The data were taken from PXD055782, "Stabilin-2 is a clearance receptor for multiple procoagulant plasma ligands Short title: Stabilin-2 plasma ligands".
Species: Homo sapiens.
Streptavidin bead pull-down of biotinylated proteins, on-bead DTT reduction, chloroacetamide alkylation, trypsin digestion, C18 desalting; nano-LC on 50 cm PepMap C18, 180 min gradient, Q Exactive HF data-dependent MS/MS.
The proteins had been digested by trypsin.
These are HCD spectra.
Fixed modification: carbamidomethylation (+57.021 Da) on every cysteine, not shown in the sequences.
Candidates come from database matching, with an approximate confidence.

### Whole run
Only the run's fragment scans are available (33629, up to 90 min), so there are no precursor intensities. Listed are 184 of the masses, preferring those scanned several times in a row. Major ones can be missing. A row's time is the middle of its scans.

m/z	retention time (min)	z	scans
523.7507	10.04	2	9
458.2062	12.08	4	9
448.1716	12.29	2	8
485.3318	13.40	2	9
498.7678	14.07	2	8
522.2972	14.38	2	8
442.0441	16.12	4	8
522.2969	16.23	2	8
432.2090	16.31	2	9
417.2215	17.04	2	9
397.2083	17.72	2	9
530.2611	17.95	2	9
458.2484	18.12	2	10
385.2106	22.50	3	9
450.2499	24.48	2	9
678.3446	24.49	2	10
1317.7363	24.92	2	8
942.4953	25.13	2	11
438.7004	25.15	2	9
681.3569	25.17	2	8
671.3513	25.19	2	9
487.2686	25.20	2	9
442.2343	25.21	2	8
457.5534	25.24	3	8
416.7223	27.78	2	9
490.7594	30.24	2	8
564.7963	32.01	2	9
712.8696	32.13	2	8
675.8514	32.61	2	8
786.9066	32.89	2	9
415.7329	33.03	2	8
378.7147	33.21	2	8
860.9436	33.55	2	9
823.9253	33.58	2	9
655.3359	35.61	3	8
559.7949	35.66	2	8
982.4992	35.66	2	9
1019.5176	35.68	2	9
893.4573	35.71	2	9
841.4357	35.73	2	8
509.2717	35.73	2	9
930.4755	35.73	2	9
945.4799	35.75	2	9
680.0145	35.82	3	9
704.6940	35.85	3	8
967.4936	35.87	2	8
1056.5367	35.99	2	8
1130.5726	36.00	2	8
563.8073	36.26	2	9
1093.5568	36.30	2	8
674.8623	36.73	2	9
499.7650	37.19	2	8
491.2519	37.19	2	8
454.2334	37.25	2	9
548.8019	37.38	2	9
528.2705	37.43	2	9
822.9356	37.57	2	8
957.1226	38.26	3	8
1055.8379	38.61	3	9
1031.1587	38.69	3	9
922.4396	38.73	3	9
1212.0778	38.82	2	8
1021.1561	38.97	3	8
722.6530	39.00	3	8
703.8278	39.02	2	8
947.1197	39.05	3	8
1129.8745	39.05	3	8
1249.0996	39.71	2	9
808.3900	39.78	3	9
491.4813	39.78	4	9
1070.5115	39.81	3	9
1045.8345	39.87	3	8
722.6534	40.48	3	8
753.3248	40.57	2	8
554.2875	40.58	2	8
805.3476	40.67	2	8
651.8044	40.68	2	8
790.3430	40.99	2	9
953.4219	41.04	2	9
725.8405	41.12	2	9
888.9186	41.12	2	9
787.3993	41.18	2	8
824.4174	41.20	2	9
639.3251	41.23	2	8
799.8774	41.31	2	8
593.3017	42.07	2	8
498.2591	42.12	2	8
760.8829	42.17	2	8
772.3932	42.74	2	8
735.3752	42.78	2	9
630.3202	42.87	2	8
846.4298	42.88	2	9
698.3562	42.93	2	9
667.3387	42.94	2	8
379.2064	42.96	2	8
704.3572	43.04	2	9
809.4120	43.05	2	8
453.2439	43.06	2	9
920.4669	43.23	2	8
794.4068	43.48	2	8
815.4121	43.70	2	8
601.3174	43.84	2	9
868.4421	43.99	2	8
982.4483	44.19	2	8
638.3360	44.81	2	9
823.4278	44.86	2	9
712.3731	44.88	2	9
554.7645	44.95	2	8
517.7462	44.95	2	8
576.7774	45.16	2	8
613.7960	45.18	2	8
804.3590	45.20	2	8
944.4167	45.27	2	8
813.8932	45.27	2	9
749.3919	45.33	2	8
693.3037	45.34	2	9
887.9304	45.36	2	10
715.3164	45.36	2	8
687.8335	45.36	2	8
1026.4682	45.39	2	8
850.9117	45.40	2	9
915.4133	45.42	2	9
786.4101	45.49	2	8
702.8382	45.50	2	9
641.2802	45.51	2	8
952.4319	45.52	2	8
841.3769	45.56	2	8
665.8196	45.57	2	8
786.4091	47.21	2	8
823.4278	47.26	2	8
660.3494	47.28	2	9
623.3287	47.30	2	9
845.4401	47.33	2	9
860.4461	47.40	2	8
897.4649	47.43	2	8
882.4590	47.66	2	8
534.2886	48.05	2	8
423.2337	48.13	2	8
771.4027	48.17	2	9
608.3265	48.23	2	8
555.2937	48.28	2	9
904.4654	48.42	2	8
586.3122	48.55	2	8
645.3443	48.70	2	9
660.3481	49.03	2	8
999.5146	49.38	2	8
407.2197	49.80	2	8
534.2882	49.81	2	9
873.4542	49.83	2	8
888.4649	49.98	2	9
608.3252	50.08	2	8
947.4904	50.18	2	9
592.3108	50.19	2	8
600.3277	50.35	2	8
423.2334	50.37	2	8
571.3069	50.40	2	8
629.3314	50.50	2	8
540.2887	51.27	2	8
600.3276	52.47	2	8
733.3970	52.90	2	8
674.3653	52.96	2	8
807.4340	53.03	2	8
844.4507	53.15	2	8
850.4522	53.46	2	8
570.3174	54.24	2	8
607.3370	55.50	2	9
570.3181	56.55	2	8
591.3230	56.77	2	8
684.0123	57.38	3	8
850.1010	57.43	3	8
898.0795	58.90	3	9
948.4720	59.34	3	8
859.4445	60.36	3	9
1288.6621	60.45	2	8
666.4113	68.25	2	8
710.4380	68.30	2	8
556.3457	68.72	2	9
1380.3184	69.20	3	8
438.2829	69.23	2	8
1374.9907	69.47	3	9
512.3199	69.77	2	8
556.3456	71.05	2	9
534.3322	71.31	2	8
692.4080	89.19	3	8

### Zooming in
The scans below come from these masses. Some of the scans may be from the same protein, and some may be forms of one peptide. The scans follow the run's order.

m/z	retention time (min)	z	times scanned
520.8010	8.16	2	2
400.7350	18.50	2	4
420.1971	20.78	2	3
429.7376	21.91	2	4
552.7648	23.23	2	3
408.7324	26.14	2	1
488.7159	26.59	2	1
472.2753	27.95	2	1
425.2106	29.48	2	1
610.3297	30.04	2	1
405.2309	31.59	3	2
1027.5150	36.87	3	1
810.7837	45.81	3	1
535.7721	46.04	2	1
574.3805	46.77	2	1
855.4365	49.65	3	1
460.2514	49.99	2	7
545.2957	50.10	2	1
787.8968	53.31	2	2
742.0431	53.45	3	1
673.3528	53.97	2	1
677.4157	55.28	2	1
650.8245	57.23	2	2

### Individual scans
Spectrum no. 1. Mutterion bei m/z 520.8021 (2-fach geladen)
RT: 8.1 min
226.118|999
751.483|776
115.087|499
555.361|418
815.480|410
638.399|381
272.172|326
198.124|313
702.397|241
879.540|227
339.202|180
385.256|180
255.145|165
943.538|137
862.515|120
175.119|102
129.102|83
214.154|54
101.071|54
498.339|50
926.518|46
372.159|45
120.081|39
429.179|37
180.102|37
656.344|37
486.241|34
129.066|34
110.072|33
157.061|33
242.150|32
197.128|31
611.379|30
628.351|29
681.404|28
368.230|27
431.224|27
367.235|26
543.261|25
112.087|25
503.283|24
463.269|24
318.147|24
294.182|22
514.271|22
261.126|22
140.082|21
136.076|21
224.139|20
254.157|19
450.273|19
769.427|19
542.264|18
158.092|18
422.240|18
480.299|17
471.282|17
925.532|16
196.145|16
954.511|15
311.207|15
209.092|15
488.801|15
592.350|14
Rank 1: PQLM(ox)GIIPR
Conf.: 99%
Protein: Kinesin heavy chain isoform 5A (KIF5A, Q12840) (or a close relative)
Annotated peaks:
Q immonium: 101.071
R-NH3 immonium: 112.087
y1-NH3: 158.092
y1: 175.119
a2: 198.124
b2-NH3: 209.092
int. QL-CO: 214.154
b2: 226.118
int. QL: 242.150
y2-NH3: 255.145
int. LM(ox): 261.126
y2: 272.172
a3: 311.207
int. LM(ox)G: 318.147
b3: 339.202
y3-NH3: 368.230
y3: 385.256
b4-CH4SO: 422.240
b4: 486.241
parent-CH4SO++: 488.801
y4: 498.339
b5: 543.261
y5: 555.361
a6: 628.351
y6-CH4SO: 638.399
b6: 656.344
y6: 702.397
y7-CH4SO: 751.483
b7: 769.427
y7: 815.480
y8-CH4SO: 879.540
y8-NH3: 926.518
y8: 943.538

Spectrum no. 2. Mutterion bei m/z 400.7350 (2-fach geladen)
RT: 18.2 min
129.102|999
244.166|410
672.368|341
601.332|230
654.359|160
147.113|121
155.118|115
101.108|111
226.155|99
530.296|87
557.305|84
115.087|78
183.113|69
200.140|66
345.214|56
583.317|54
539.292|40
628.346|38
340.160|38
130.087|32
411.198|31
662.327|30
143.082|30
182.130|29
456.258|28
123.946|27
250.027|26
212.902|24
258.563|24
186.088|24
Rank 1: KAAGGATPK
Conf.: 99%
Protein: Histone H1.2 (H1-2, P16403)
Annotated peaks:
a1: 101.108
int. AA-CO: 115.087
y1-H2O: 129.102
y1-NH3: 130.087
int. AA: 143.082
y1: 147.113
b2-H2O: 182.130
b2-NH3: 183.113
int. AGG: 186.088
b2: 200.140
y2-H2O: 226.155
y2: 244.166
y3: 345.214
b6: 456.258
y6: 530.296
b7-H2O: 539.292
b7: 557.305
y7-H2O: 583.317
y7: 601.332
b8: 654.359
y8: 672.368

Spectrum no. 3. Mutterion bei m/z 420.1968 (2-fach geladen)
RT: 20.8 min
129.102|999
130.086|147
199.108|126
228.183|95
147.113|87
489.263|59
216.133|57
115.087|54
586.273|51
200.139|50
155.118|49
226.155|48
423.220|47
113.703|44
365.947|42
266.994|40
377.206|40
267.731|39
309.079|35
Rank 1: no confident match

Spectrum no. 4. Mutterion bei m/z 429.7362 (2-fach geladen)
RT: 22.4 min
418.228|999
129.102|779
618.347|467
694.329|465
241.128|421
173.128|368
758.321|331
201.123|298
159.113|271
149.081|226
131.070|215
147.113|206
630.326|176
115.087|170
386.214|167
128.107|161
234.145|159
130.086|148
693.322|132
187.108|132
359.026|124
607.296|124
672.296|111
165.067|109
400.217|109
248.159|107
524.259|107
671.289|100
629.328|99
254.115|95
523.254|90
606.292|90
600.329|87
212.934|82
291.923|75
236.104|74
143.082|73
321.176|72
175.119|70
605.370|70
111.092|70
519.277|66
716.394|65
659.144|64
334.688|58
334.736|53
Rank 1: no confident match

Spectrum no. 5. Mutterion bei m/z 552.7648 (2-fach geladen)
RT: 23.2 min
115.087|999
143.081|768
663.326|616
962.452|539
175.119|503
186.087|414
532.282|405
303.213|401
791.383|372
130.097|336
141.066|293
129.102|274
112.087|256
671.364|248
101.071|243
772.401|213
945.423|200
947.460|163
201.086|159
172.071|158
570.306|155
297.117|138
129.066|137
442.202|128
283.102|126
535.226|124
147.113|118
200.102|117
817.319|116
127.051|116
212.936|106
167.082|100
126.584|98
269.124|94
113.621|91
Rank 1: AAGNQMNDRK
Conf.: 99%
Protein: Transport and Golgi organization protein 1 homolog (MIA3, Q5JRA6)
Annotated peaks:
Q immonium: 101.071
R-NH3 immonium: 112.087
a2: 115.087
int. AG: 129.066
y1-H2O: 129.102
b2: 143.081
y1: 147.113
int. GN: 172.071
b3: 200.102
b4-NH3: 297.117
y2: 303.213
b5: 442.202
y4: 532.282
y5: 663.326
y6: 791.383
y8-NH3: 945.423
y8: 962.452

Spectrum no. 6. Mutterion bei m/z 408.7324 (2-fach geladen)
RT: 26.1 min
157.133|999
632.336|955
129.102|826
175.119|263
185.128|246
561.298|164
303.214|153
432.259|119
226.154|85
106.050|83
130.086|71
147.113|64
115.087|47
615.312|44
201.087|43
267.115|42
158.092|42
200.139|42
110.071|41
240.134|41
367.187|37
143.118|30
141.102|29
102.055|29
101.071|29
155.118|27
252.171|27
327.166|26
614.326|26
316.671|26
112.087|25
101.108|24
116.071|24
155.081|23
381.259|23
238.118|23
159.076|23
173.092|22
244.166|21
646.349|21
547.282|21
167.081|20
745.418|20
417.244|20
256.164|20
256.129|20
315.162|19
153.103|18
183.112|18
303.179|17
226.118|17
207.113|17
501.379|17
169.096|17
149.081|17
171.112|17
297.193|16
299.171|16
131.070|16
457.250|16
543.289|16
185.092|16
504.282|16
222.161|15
Rank 1: AIAEEKR
Conf.: 98%
Protein: Transport and Golgi organization protein 1 homolog (MIA3, Q5JRA6)
Annotated peaks:
K immonium: 101.108
E immonium: 102.055
R-NH3 immonium: 112.087
a2: 157.133
y1-NH3: 158.092
int. AE-CO: 173.092
y1: 175.119
b2: 185.128
int. AE: 201.087
b3: 256.164
y2: 303.214
y5++: 316.671
y3: 432.259
y4-H2O: 543.289
y4: 561.298
y5-H2O: 614.326
y5-NH3: 615.312
y5: 632.336
y6: 745.418

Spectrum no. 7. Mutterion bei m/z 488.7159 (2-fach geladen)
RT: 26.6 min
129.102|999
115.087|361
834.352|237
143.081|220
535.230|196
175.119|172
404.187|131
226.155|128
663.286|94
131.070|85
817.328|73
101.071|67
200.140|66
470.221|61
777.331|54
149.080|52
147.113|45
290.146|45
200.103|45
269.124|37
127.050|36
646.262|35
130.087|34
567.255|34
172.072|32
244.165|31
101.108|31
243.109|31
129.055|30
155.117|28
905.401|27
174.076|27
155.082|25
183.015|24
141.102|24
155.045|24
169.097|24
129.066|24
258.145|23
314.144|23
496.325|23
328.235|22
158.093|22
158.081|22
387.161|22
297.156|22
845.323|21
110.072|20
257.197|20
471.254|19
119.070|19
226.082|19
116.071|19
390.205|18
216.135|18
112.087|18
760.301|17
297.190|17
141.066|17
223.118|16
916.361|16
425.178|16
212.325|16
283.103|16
Compared with scan 5, this peptide measures about 128.10 Da lighter. Recurring here: that scan's b2 and b3. Moved by the same mass: that scan's y2 to 175.119 (y1 here), y4 to 404.187 (y3 here), y5 to 535.230 (y4 here), y6 to 663.286 (y5 here), y8 to 834.352 (y7 here).
Rank 1: AAGNQMNDR
Conf.: 99%
Protein: Transport and Golgi organization protein 1 homolog (MIA3, Q5JRA6)
Annotated peaks:
Q immonium: 101.071
R-NH3 immonium: 112.087
a2: 115.087
int. AG: 129.066
b2: 143.081
y1-NH3: 158.093
int. GN: 172.072
y1: 175.119
b3: 200.103
int. NQ: 243.109
y2: 290.146
b4: 314.144
y3-NH3: 387.161
y3: 404.187
b5-NH3: 425.178
y4: 535.230
y5-NH3: 646.262
y5: 663.286
y6-NH3: 760.301
y6: 777.331
y7-NH3: 817.328
y7: 834.352

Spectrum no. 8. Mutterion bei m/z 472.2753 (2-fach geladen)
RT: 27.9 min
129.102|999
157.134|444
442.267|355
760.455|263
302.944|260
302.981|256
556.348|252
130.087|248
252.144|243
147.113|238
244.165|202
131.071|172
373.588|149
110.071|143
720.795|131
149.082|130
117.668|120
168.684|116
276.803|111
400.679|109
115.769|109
Rank 1: no peptide assigned

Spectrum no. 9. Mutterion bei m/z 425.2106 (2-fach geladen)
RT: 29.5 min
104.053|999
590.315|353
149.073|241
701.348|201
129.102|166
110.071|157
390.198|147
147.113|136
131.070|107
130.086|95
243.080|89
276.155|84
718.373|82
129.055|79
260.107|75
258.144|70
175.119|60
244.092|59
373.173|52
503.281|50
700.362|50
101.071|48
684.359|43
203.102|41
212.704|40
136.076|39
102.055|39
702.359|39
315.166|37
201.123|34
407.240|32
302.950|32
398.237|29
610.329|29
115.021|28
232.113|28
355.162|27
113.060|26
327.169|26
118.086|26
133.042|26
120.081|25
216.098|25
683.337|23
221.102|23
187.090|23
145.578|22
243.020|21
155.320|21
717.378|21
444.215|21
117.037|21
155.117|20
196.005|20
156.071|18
Rank 1: MQSLNEK
Conf.: 99%
Protein: Isoform 4 of Inhibitor of nuclear factor kappa-B kinase-interacting protein (IKBIP, Q70UQ0-4)
Annotated peaks:
Q immonium: 101.071
E immonium: 102.055
M immonium: 104.053
y1-H2O: 129.102
y1-NH3: 130.086
y1: 147.113
int. SL: 201.123
int. QS: 216.098
a2: 232.113
b2-NH3: 243.080
int. NE: 244.092
y2-H2O: 258.144
b2: 260.107
y2: 276.155
int. SLN: 315.166
y3-NH3: 373.173
y3: 390.198
y4: 503.281
y5: 590.315
y6-H2O: 700.362
y6-NH3: 701.348
y6: 718.373

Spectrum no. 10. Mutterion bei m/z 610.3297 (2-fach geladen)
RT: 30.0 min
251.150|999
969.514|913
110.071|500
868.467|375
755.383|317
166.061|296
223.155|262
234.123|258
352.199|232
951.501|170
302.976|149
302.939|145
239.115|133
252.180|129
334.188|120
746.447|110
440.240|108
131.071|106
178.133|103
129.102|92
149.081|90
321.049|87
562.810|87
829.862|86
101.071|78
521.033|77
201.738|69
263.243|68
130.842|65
Rank 1: LHTLSVEHQR
Conf.: 90%
Protein: Transport and Golgi organization protein 1 homolog (MIA3, Q5JRA6)
Annotated peaks:
Q immonium: 101.071
H immonium: 110.071
a2: 223.155
int. HT: 239.115
b2: 251.150
b3-H2O: 334.188
b3: 352.199
y3: 440.240
y6: 755.383
y7: 868.467
y8-H2O: 951.501
y8: 969.514

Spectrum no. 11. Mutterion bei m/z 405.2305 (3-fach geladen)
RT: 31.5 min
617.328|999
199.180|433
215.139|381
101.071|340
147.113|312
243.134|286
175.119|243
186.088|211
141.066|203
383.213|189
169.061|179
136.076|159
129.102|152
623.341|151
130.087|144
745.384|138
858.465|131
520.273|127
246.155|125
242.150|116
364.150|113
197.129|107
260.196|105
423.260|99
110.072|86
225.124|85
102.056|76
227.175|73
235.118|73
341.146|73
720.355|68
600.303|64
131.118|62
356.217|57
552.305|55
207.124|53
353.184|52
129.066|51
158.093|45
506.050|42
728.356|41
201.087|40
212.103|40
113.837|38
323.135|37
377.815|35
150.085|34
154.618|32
Rank 1: ILEIQPHHAR
Conf.: 99%
Protein: GPI ethanolamine phosphate transferase 3, catalytic subunit (PIGO, Q8TEQ8)
Annotated peaks:
Q immonium: 101.071
E immonium: 102.056
H immonium: 110.072
y1-NH3: 158.093
y1: 175.119
a2: 199.180
int. PH-CO: 207.124
int. LE-CO: 215.139
int. LE-H2O: 225.124
b2: 227.175
int. PH: 235.118
int. IQ: 242.150
int. LE: 243.134
y2: 246.155
b3: 356.217
y3: 383.213
y4: 520.273
y5-NH3: 600.303
y5: 617.328
y6-NH3: 728.356
y6: 745.384
y7: 858.465

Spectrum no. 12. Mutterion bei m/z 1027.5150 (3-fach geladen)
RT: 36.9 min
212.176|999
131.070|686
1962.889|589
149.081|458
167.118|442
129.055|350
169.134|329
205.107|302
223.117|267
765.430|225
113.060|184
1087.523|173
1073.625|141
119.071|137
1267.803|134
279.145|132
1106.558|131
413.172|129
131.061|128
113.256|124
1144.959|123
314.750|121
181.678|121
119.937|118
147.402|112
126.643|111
Rank 1: not identified

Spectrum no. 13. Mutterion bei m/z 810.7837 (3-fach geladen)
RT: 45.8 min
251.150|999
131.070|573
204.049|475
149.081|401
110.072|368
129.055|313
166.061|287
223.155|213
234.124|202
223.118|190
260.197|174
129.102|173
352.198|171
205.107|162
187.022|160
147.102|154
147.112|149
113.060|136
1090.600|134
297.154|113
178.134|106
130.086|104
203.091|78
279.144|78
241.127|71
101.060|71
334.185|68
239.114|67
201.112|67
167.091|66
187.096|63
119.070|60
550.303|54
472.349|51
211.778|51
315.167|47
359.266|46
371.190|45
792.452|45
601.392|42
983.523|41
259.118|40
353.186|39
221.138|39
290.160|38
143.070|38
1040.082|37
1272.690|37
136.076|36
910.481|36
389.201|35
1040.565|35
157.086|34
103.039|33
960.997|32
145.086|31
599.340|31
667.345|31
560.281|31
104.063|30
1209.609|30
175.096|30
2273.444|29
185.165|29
Rank 1: LHTLSVEHQREELKEELVLK
Conf.: 90%
Protein: Transport and Golgi organization protein 1 homolog (MIA3, Q5JRA6)
Annotated peaks:
H immonium: 110.072
y1-H2O: 129.102
y1-NH3: 130.086
y1: 147.112
a2: 223.155
b2: 251.150
y2: 260.197
b3-H2O: 334.185
b3: 352.198
y3: 359.266
y4: 472.349
y5: 601.392
y17++: 1040.082
y18++: 1090.600

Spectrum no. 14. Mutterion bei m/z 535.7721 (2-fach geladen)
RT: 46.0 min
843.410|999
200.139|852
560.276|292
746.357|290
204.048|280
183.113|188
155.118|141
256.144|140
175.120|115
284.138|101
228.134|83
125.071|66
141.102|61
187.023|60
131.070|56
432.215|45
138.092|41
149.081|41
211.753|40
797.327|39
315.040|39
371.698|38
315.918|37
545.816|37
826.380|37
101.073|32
Rank 1: NLPWQQER
Conf.: 99%
Protein: Transport and Golgi organization protein 1 homolog (MIA3, Q5JRA6)
Annotated peaks:
y1: 175.120
a2: 200.139
b2: 228.134
int. PW-CO: 256.144
int. PW: 284.138
y3: 432.215
y4: 560.276
y5: 746.357
y6-NH3: 826.380
y6: 843.410

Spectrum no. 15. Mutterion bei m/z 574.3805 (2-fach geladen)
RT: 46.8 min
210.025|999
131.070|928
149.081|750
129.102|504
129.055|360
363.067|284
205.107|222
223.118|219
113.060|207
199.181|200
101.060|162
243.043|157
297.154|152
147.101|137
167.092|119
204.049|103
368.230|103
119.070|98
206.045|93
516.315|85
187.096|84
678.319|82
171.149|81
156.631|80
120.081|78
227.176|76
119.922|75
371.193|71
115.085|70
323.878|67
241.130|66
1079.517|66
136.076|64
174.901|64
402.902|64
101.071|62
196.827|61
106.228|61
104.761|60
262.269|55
Rank 1: no confident match

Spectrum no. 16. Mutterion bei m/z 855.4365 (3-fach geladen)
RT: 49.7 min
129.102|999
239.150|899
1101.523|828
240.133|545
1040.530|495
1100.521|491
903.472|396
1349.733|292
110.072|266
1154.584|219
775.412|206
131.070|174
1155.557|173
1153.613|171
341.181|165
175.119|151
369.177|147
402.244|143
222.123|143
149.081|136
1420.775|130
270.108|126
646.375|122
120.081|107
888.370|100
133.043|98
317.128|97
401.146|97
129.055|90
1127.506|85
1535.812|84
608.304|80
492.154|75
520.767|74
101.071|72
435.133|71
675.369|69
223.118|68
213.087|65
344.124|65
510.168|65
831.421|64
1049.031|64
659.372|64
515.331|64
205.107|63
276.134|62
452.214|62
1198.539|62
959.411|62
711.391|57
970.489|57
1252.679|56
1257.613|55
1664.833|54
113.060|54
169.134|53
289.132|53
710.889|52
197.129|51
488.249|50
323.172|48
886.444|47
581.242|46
Rank 1: QKPDGVFQEDAPVIHQEMIGGLR
Conf.: 99%
Protein: Complement C3 (C3, P01024)
Annotated peaks:
a1: 101.071
H immonium: 110.072
b2-H2O++: 120.081
int. PV-CO: 169.134
y1: 175.119
int. PV: 197.129
int. PD: 213.087
b2-H2O: 239.150
b2-NH3: 240.133
int. PDG: 270.108
int. FQ: 276.134
int. KPD: 341.181
int. PDGV: 369.177
y4: 402.244
b4-NH3: 452.214
y5: 515.331
y9++: 520.767
b6-NH3: 608.304
y6: 646.375
y12++: 675.369
y13++: 710.889
y13++ isotope: 711.391
y7: 775.412
b15++: 831.421
y8-NH3: 886.444
y8: 903.472
y17++: 970.489
y9: 1040.530
b20-H2O++: 1101.523
b10-NH3: 1127.506
y10: 1153.613
y21++: 1154.584
b11-NH3: 1198.539
y11: 1252.679
y12: 1349.733
y13: 1420.775
y14: 1535.812
y15: 1664.833

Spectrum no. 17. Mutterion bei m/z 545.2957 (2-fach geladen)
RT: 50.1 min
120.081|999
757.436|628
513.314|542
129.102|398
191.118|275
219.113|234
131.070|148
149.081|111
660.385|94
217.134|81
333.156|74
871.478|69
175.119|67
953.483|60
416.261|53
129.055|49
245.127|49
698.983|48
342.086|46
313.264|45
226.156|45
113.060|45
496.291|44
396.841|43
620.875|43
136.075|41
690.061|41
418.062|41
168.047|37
Rank 1: FANPFPAAVR
Conf.: 99%
Protein: Propionyl-CoA carboxylase beta chain, mitochondrial (PCCB, P05166)
Annotated peaks:
F immonium: 120.081
y1: 175.119
a2: 191.118
int. PF-CO: 217.134
b2: 219.113
int. PF: 245.127
b3: 333.156
y4: 416.261
y5-NH3: 496.291
y5: 513.314
y6: 660.385
y7: 757.436
y8: 871.478

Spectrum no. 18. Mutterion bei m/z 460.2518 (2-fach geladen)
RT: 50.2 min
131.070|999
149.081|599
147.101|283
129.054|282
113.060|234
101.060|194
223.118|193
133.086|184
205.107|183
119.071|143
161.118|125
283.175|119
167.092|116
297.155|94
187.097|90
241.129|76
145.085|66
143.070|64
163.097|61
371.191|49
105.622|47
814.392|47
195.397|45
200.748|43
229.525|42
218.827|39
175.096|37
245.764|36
Rank 1: not identified

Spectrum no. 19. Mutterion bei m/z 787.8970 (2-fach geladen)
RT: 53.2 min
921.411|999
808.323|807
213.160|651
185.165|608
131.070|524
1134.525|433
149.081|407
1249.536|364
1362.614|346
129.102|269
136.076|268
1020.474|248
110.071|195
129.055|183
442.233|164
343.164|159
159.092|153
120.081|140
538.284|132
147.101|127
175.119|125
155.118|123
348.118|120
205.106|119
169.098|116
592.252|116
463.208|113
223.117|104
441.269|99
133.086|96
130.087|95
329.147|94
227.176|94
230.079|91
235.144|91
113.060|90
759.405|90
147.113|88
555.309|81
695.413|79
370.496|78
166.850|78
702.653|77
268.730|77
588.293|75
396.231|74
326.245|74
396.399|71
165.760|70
Rank 1: VLLDNVLSEEQCR
Conf.: 99%
Protein: Prolyl 3-hydroxylase 2 (P3H2, Q8IVL5)
Annotated peaks:
y1: 175.119
a2: 185.165
b2: 213.160
int. LL: 227.176
int. DN: 230.079
b3: 326.245
int. DNV: 329.147
b4: 441.269
y3: 463.208
b5-NH3: 538.284
b5: 555.309
y4: 592.252
y6: 808.323
y7: 921.411
y8: 1020.474
y9: 1134.525
y10: 1249.536
y11: 1362.614

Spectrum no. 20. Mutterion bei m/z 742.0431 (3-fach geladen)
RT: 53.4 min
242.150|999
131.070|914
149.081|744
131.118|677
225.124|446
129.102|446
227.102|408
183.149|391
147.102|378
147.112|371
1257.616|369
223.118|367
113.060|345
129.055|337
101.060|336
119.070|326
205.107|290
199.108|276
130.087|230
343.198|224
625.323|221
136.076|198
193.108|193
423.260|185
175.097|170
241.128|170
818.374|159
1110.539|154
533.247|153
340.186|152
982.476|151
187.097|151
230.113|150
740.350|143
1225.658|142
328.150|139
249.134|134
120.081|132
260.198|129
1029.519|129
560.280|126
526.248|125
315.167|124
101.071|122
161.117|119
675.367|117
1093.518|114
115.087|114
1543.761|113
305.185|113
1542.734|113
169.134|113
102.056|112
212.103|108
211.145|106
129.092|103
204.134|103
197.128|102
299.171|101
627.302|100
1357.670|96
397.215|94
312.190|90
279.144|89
Rank 1: IQTPELGEVFQNKDSDYLK
Conf.: 99%
Protein: Transport and Golgi organization protein 1 homolog (MIA3, Q5JRA6)
Annotated peaks:
Q immonium: 101.071
E immonium: 102.056
F immonium: 120.081
y1-H2O: 129.102
y1-NH3: 130.087
Y immonium: 136.076
y1: 147.112
b2-NH3: 225.124
b2: 242.150
y2: 260.198
int. TPE: 328.150
int. PEL: 340.186
b3: 343.198
y3: 423.260
int. PELGE: 526.248
y5: 625.323
y6: 740.350
y8: 982.476
y9-NH3: 1093.518
y9: 1110.539
y10: 1257.616
y13: 1542.734

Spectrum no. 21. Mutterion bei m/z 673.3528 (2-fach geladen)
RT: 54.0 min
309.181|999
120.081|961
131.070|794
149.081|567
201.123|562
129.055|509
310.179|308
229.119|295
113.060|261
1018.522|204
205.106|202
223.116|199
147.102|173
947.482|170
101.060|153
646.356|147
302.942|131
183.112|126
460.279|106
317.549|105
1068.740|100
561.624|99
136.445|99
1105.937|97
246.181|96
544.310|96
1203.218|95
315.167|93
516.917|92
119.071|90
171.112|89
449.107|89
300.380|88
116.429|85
Rank 1: EVVADSVWVDVK
Conf.: 95%
Protein: Complement C3 (C3, P01024)
Annotated peaks:
a2: 201.123
b2: 229.119
y2: 246.181
b3-H2O: 310.179
y4: 460.279
y5: 646.356
y8: 947.482
y9: 1018.522

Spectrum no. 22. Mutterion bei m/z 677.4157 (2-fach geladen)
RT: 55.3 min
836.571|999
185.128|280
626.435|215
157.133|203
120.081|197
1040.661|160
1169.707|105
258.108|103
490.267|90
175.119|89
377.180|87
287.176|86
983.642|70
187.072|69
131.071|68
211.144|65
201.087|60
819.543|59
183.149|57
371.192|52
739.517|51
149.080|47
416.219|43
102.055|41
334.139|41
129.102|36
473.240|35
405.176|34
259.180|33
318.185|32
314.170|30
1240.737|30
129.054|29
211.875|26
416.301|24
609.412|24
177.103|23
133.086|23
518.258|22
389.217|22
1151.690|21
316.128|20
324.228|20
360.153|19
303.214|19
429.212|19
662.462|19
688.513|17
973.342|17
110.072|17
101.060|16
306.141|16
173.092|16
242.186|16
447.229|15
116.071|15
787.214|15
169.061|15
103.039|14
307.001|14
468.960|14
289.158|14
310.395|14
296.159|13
Rank 1: LAEGFPLPLLKR
Conf.: 99%
Protein: Lipopolysaccharide-binding protein (LBP, P18428)
Annotated peaks:
E immonium: 102.055
F immonium: 120.081
a2: 157.133
int. EG-H2O: 169.061
int. AE-CO: 173.092
y1: 175.119
int. PL-CO: 183.149
b2: 185.128
int. EG: 187.072
int. AE: 201.087
int. PL: 211.144
int. LK: 242.186
int. AEG: 258.108
b3-H2O: 296.159
y2: 303.214
b3: 314.170
int. EGF-H2O: 316.128
int. LPL: 324.228
int. EGF: 334.139
b4: 371.192
int. AEGF: 405.176
y3: 416.301
a5: 490.267
b5: 518.258
y5-NH3: 609.412
y5: 626.435
int. PLPLLK: 662.462
y6: 739.517
y7-NH3: 819.543
y7: 836.571
y8: 983.642
y9: 1040.661
y10-H2O: 1151.690
y10: 1169.707
y11: 1240.737

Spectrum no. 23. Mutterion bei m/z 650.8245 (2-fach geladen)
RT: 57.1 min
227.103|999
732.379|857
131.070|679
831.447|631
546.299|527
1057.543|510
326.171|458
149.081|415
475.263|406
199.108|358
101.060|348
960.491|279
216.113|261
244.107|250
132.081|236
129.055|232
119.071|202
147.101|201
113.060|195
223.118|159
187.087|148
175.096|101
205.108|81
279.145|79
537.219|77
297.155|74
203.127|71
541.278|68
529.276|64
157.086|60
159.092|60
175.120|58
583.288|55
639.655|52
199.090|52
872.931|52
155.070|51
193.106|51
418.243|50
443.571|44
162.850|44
Rank 1: GWPEVWAGSVGR
Conf.: 99%
Protein: Transport and Golgi organization protein 1 homolog (MIA3, Q5JRA6)
Annotated peaks:
W immonium: 159.092
y1: 175.120
int. PE-CO: 199.108
a2: 216.113
int. PE: 227.103
b2: 244.107
int. PEV: 326.171
y4: 418.243
y5: 475.263
y10++: 529.276
y6: 546.299
int. PEVWA: 583.288
y7: 732.379
y8: 831.447
y9: 960.491
y10: 1057.543

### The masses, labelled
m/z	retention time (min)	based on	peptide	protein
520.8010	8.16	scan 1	PQLM(ox)GIIPR	KIF5A (or a close relative)
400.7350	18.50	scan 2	KAAGGATPK	H1-2
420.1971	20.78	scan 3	unlabelled	-
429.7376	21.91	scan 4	unlabelled	-
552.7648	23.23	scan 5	AAGNQMNDRK	MIA3
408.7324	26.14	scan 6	AIAEEKR	MIA3
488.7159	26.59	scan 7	AAGNQMNDR	MIA3
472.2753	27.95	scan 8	unlabelled	-
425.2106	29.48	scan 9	MQSLNEK	IKBIP
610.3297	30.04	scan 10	LHTLSVEHQR	MIA3
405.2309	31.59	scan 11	ILEIQPHHAR	PIGO
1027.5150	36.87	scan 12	unlabelled	-
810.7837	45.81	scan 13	LHTLSVEHQREELKEELVLK	MIA3
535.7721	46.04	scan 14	NLPWQQER	MIA3
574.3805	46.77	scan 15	unlabelled	-
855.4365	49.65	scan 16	QKPDGVFQEDAPVIHQEMIGGLR	C3
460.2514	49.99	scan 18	unlabelled	-
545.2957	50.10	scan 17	FANPFPAAVR	PCCB
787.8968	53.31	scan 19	VLLDNVLSEEQCR	P3H2
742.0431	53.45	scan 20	IQTPELGEVFQNKDSDYLK	MIA3
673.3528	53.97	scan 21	EVVADSVWVDVK	C3
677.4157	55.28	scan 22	LAEGFPLPLLKR	LBP
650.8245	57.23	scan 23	GWPEVWAGSVGR	MIA3

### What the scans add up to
- Scans 5, 6, 7, 10, 13, 14, 20 and 23: 8 peptides of Transport and Golgi organization protein 1 homolog (MIA3, Q5JRA6). These scans cover residues 81-92, 562-571, 606-625, 654-661, 836-854 and 1611-1617 of its 1907 residues.
- Scans 16 and 21: 2 peptides of Complement C3 (C3, P01024). These scans cover residues 545-556 and 1112-1134 of its 1663 residues.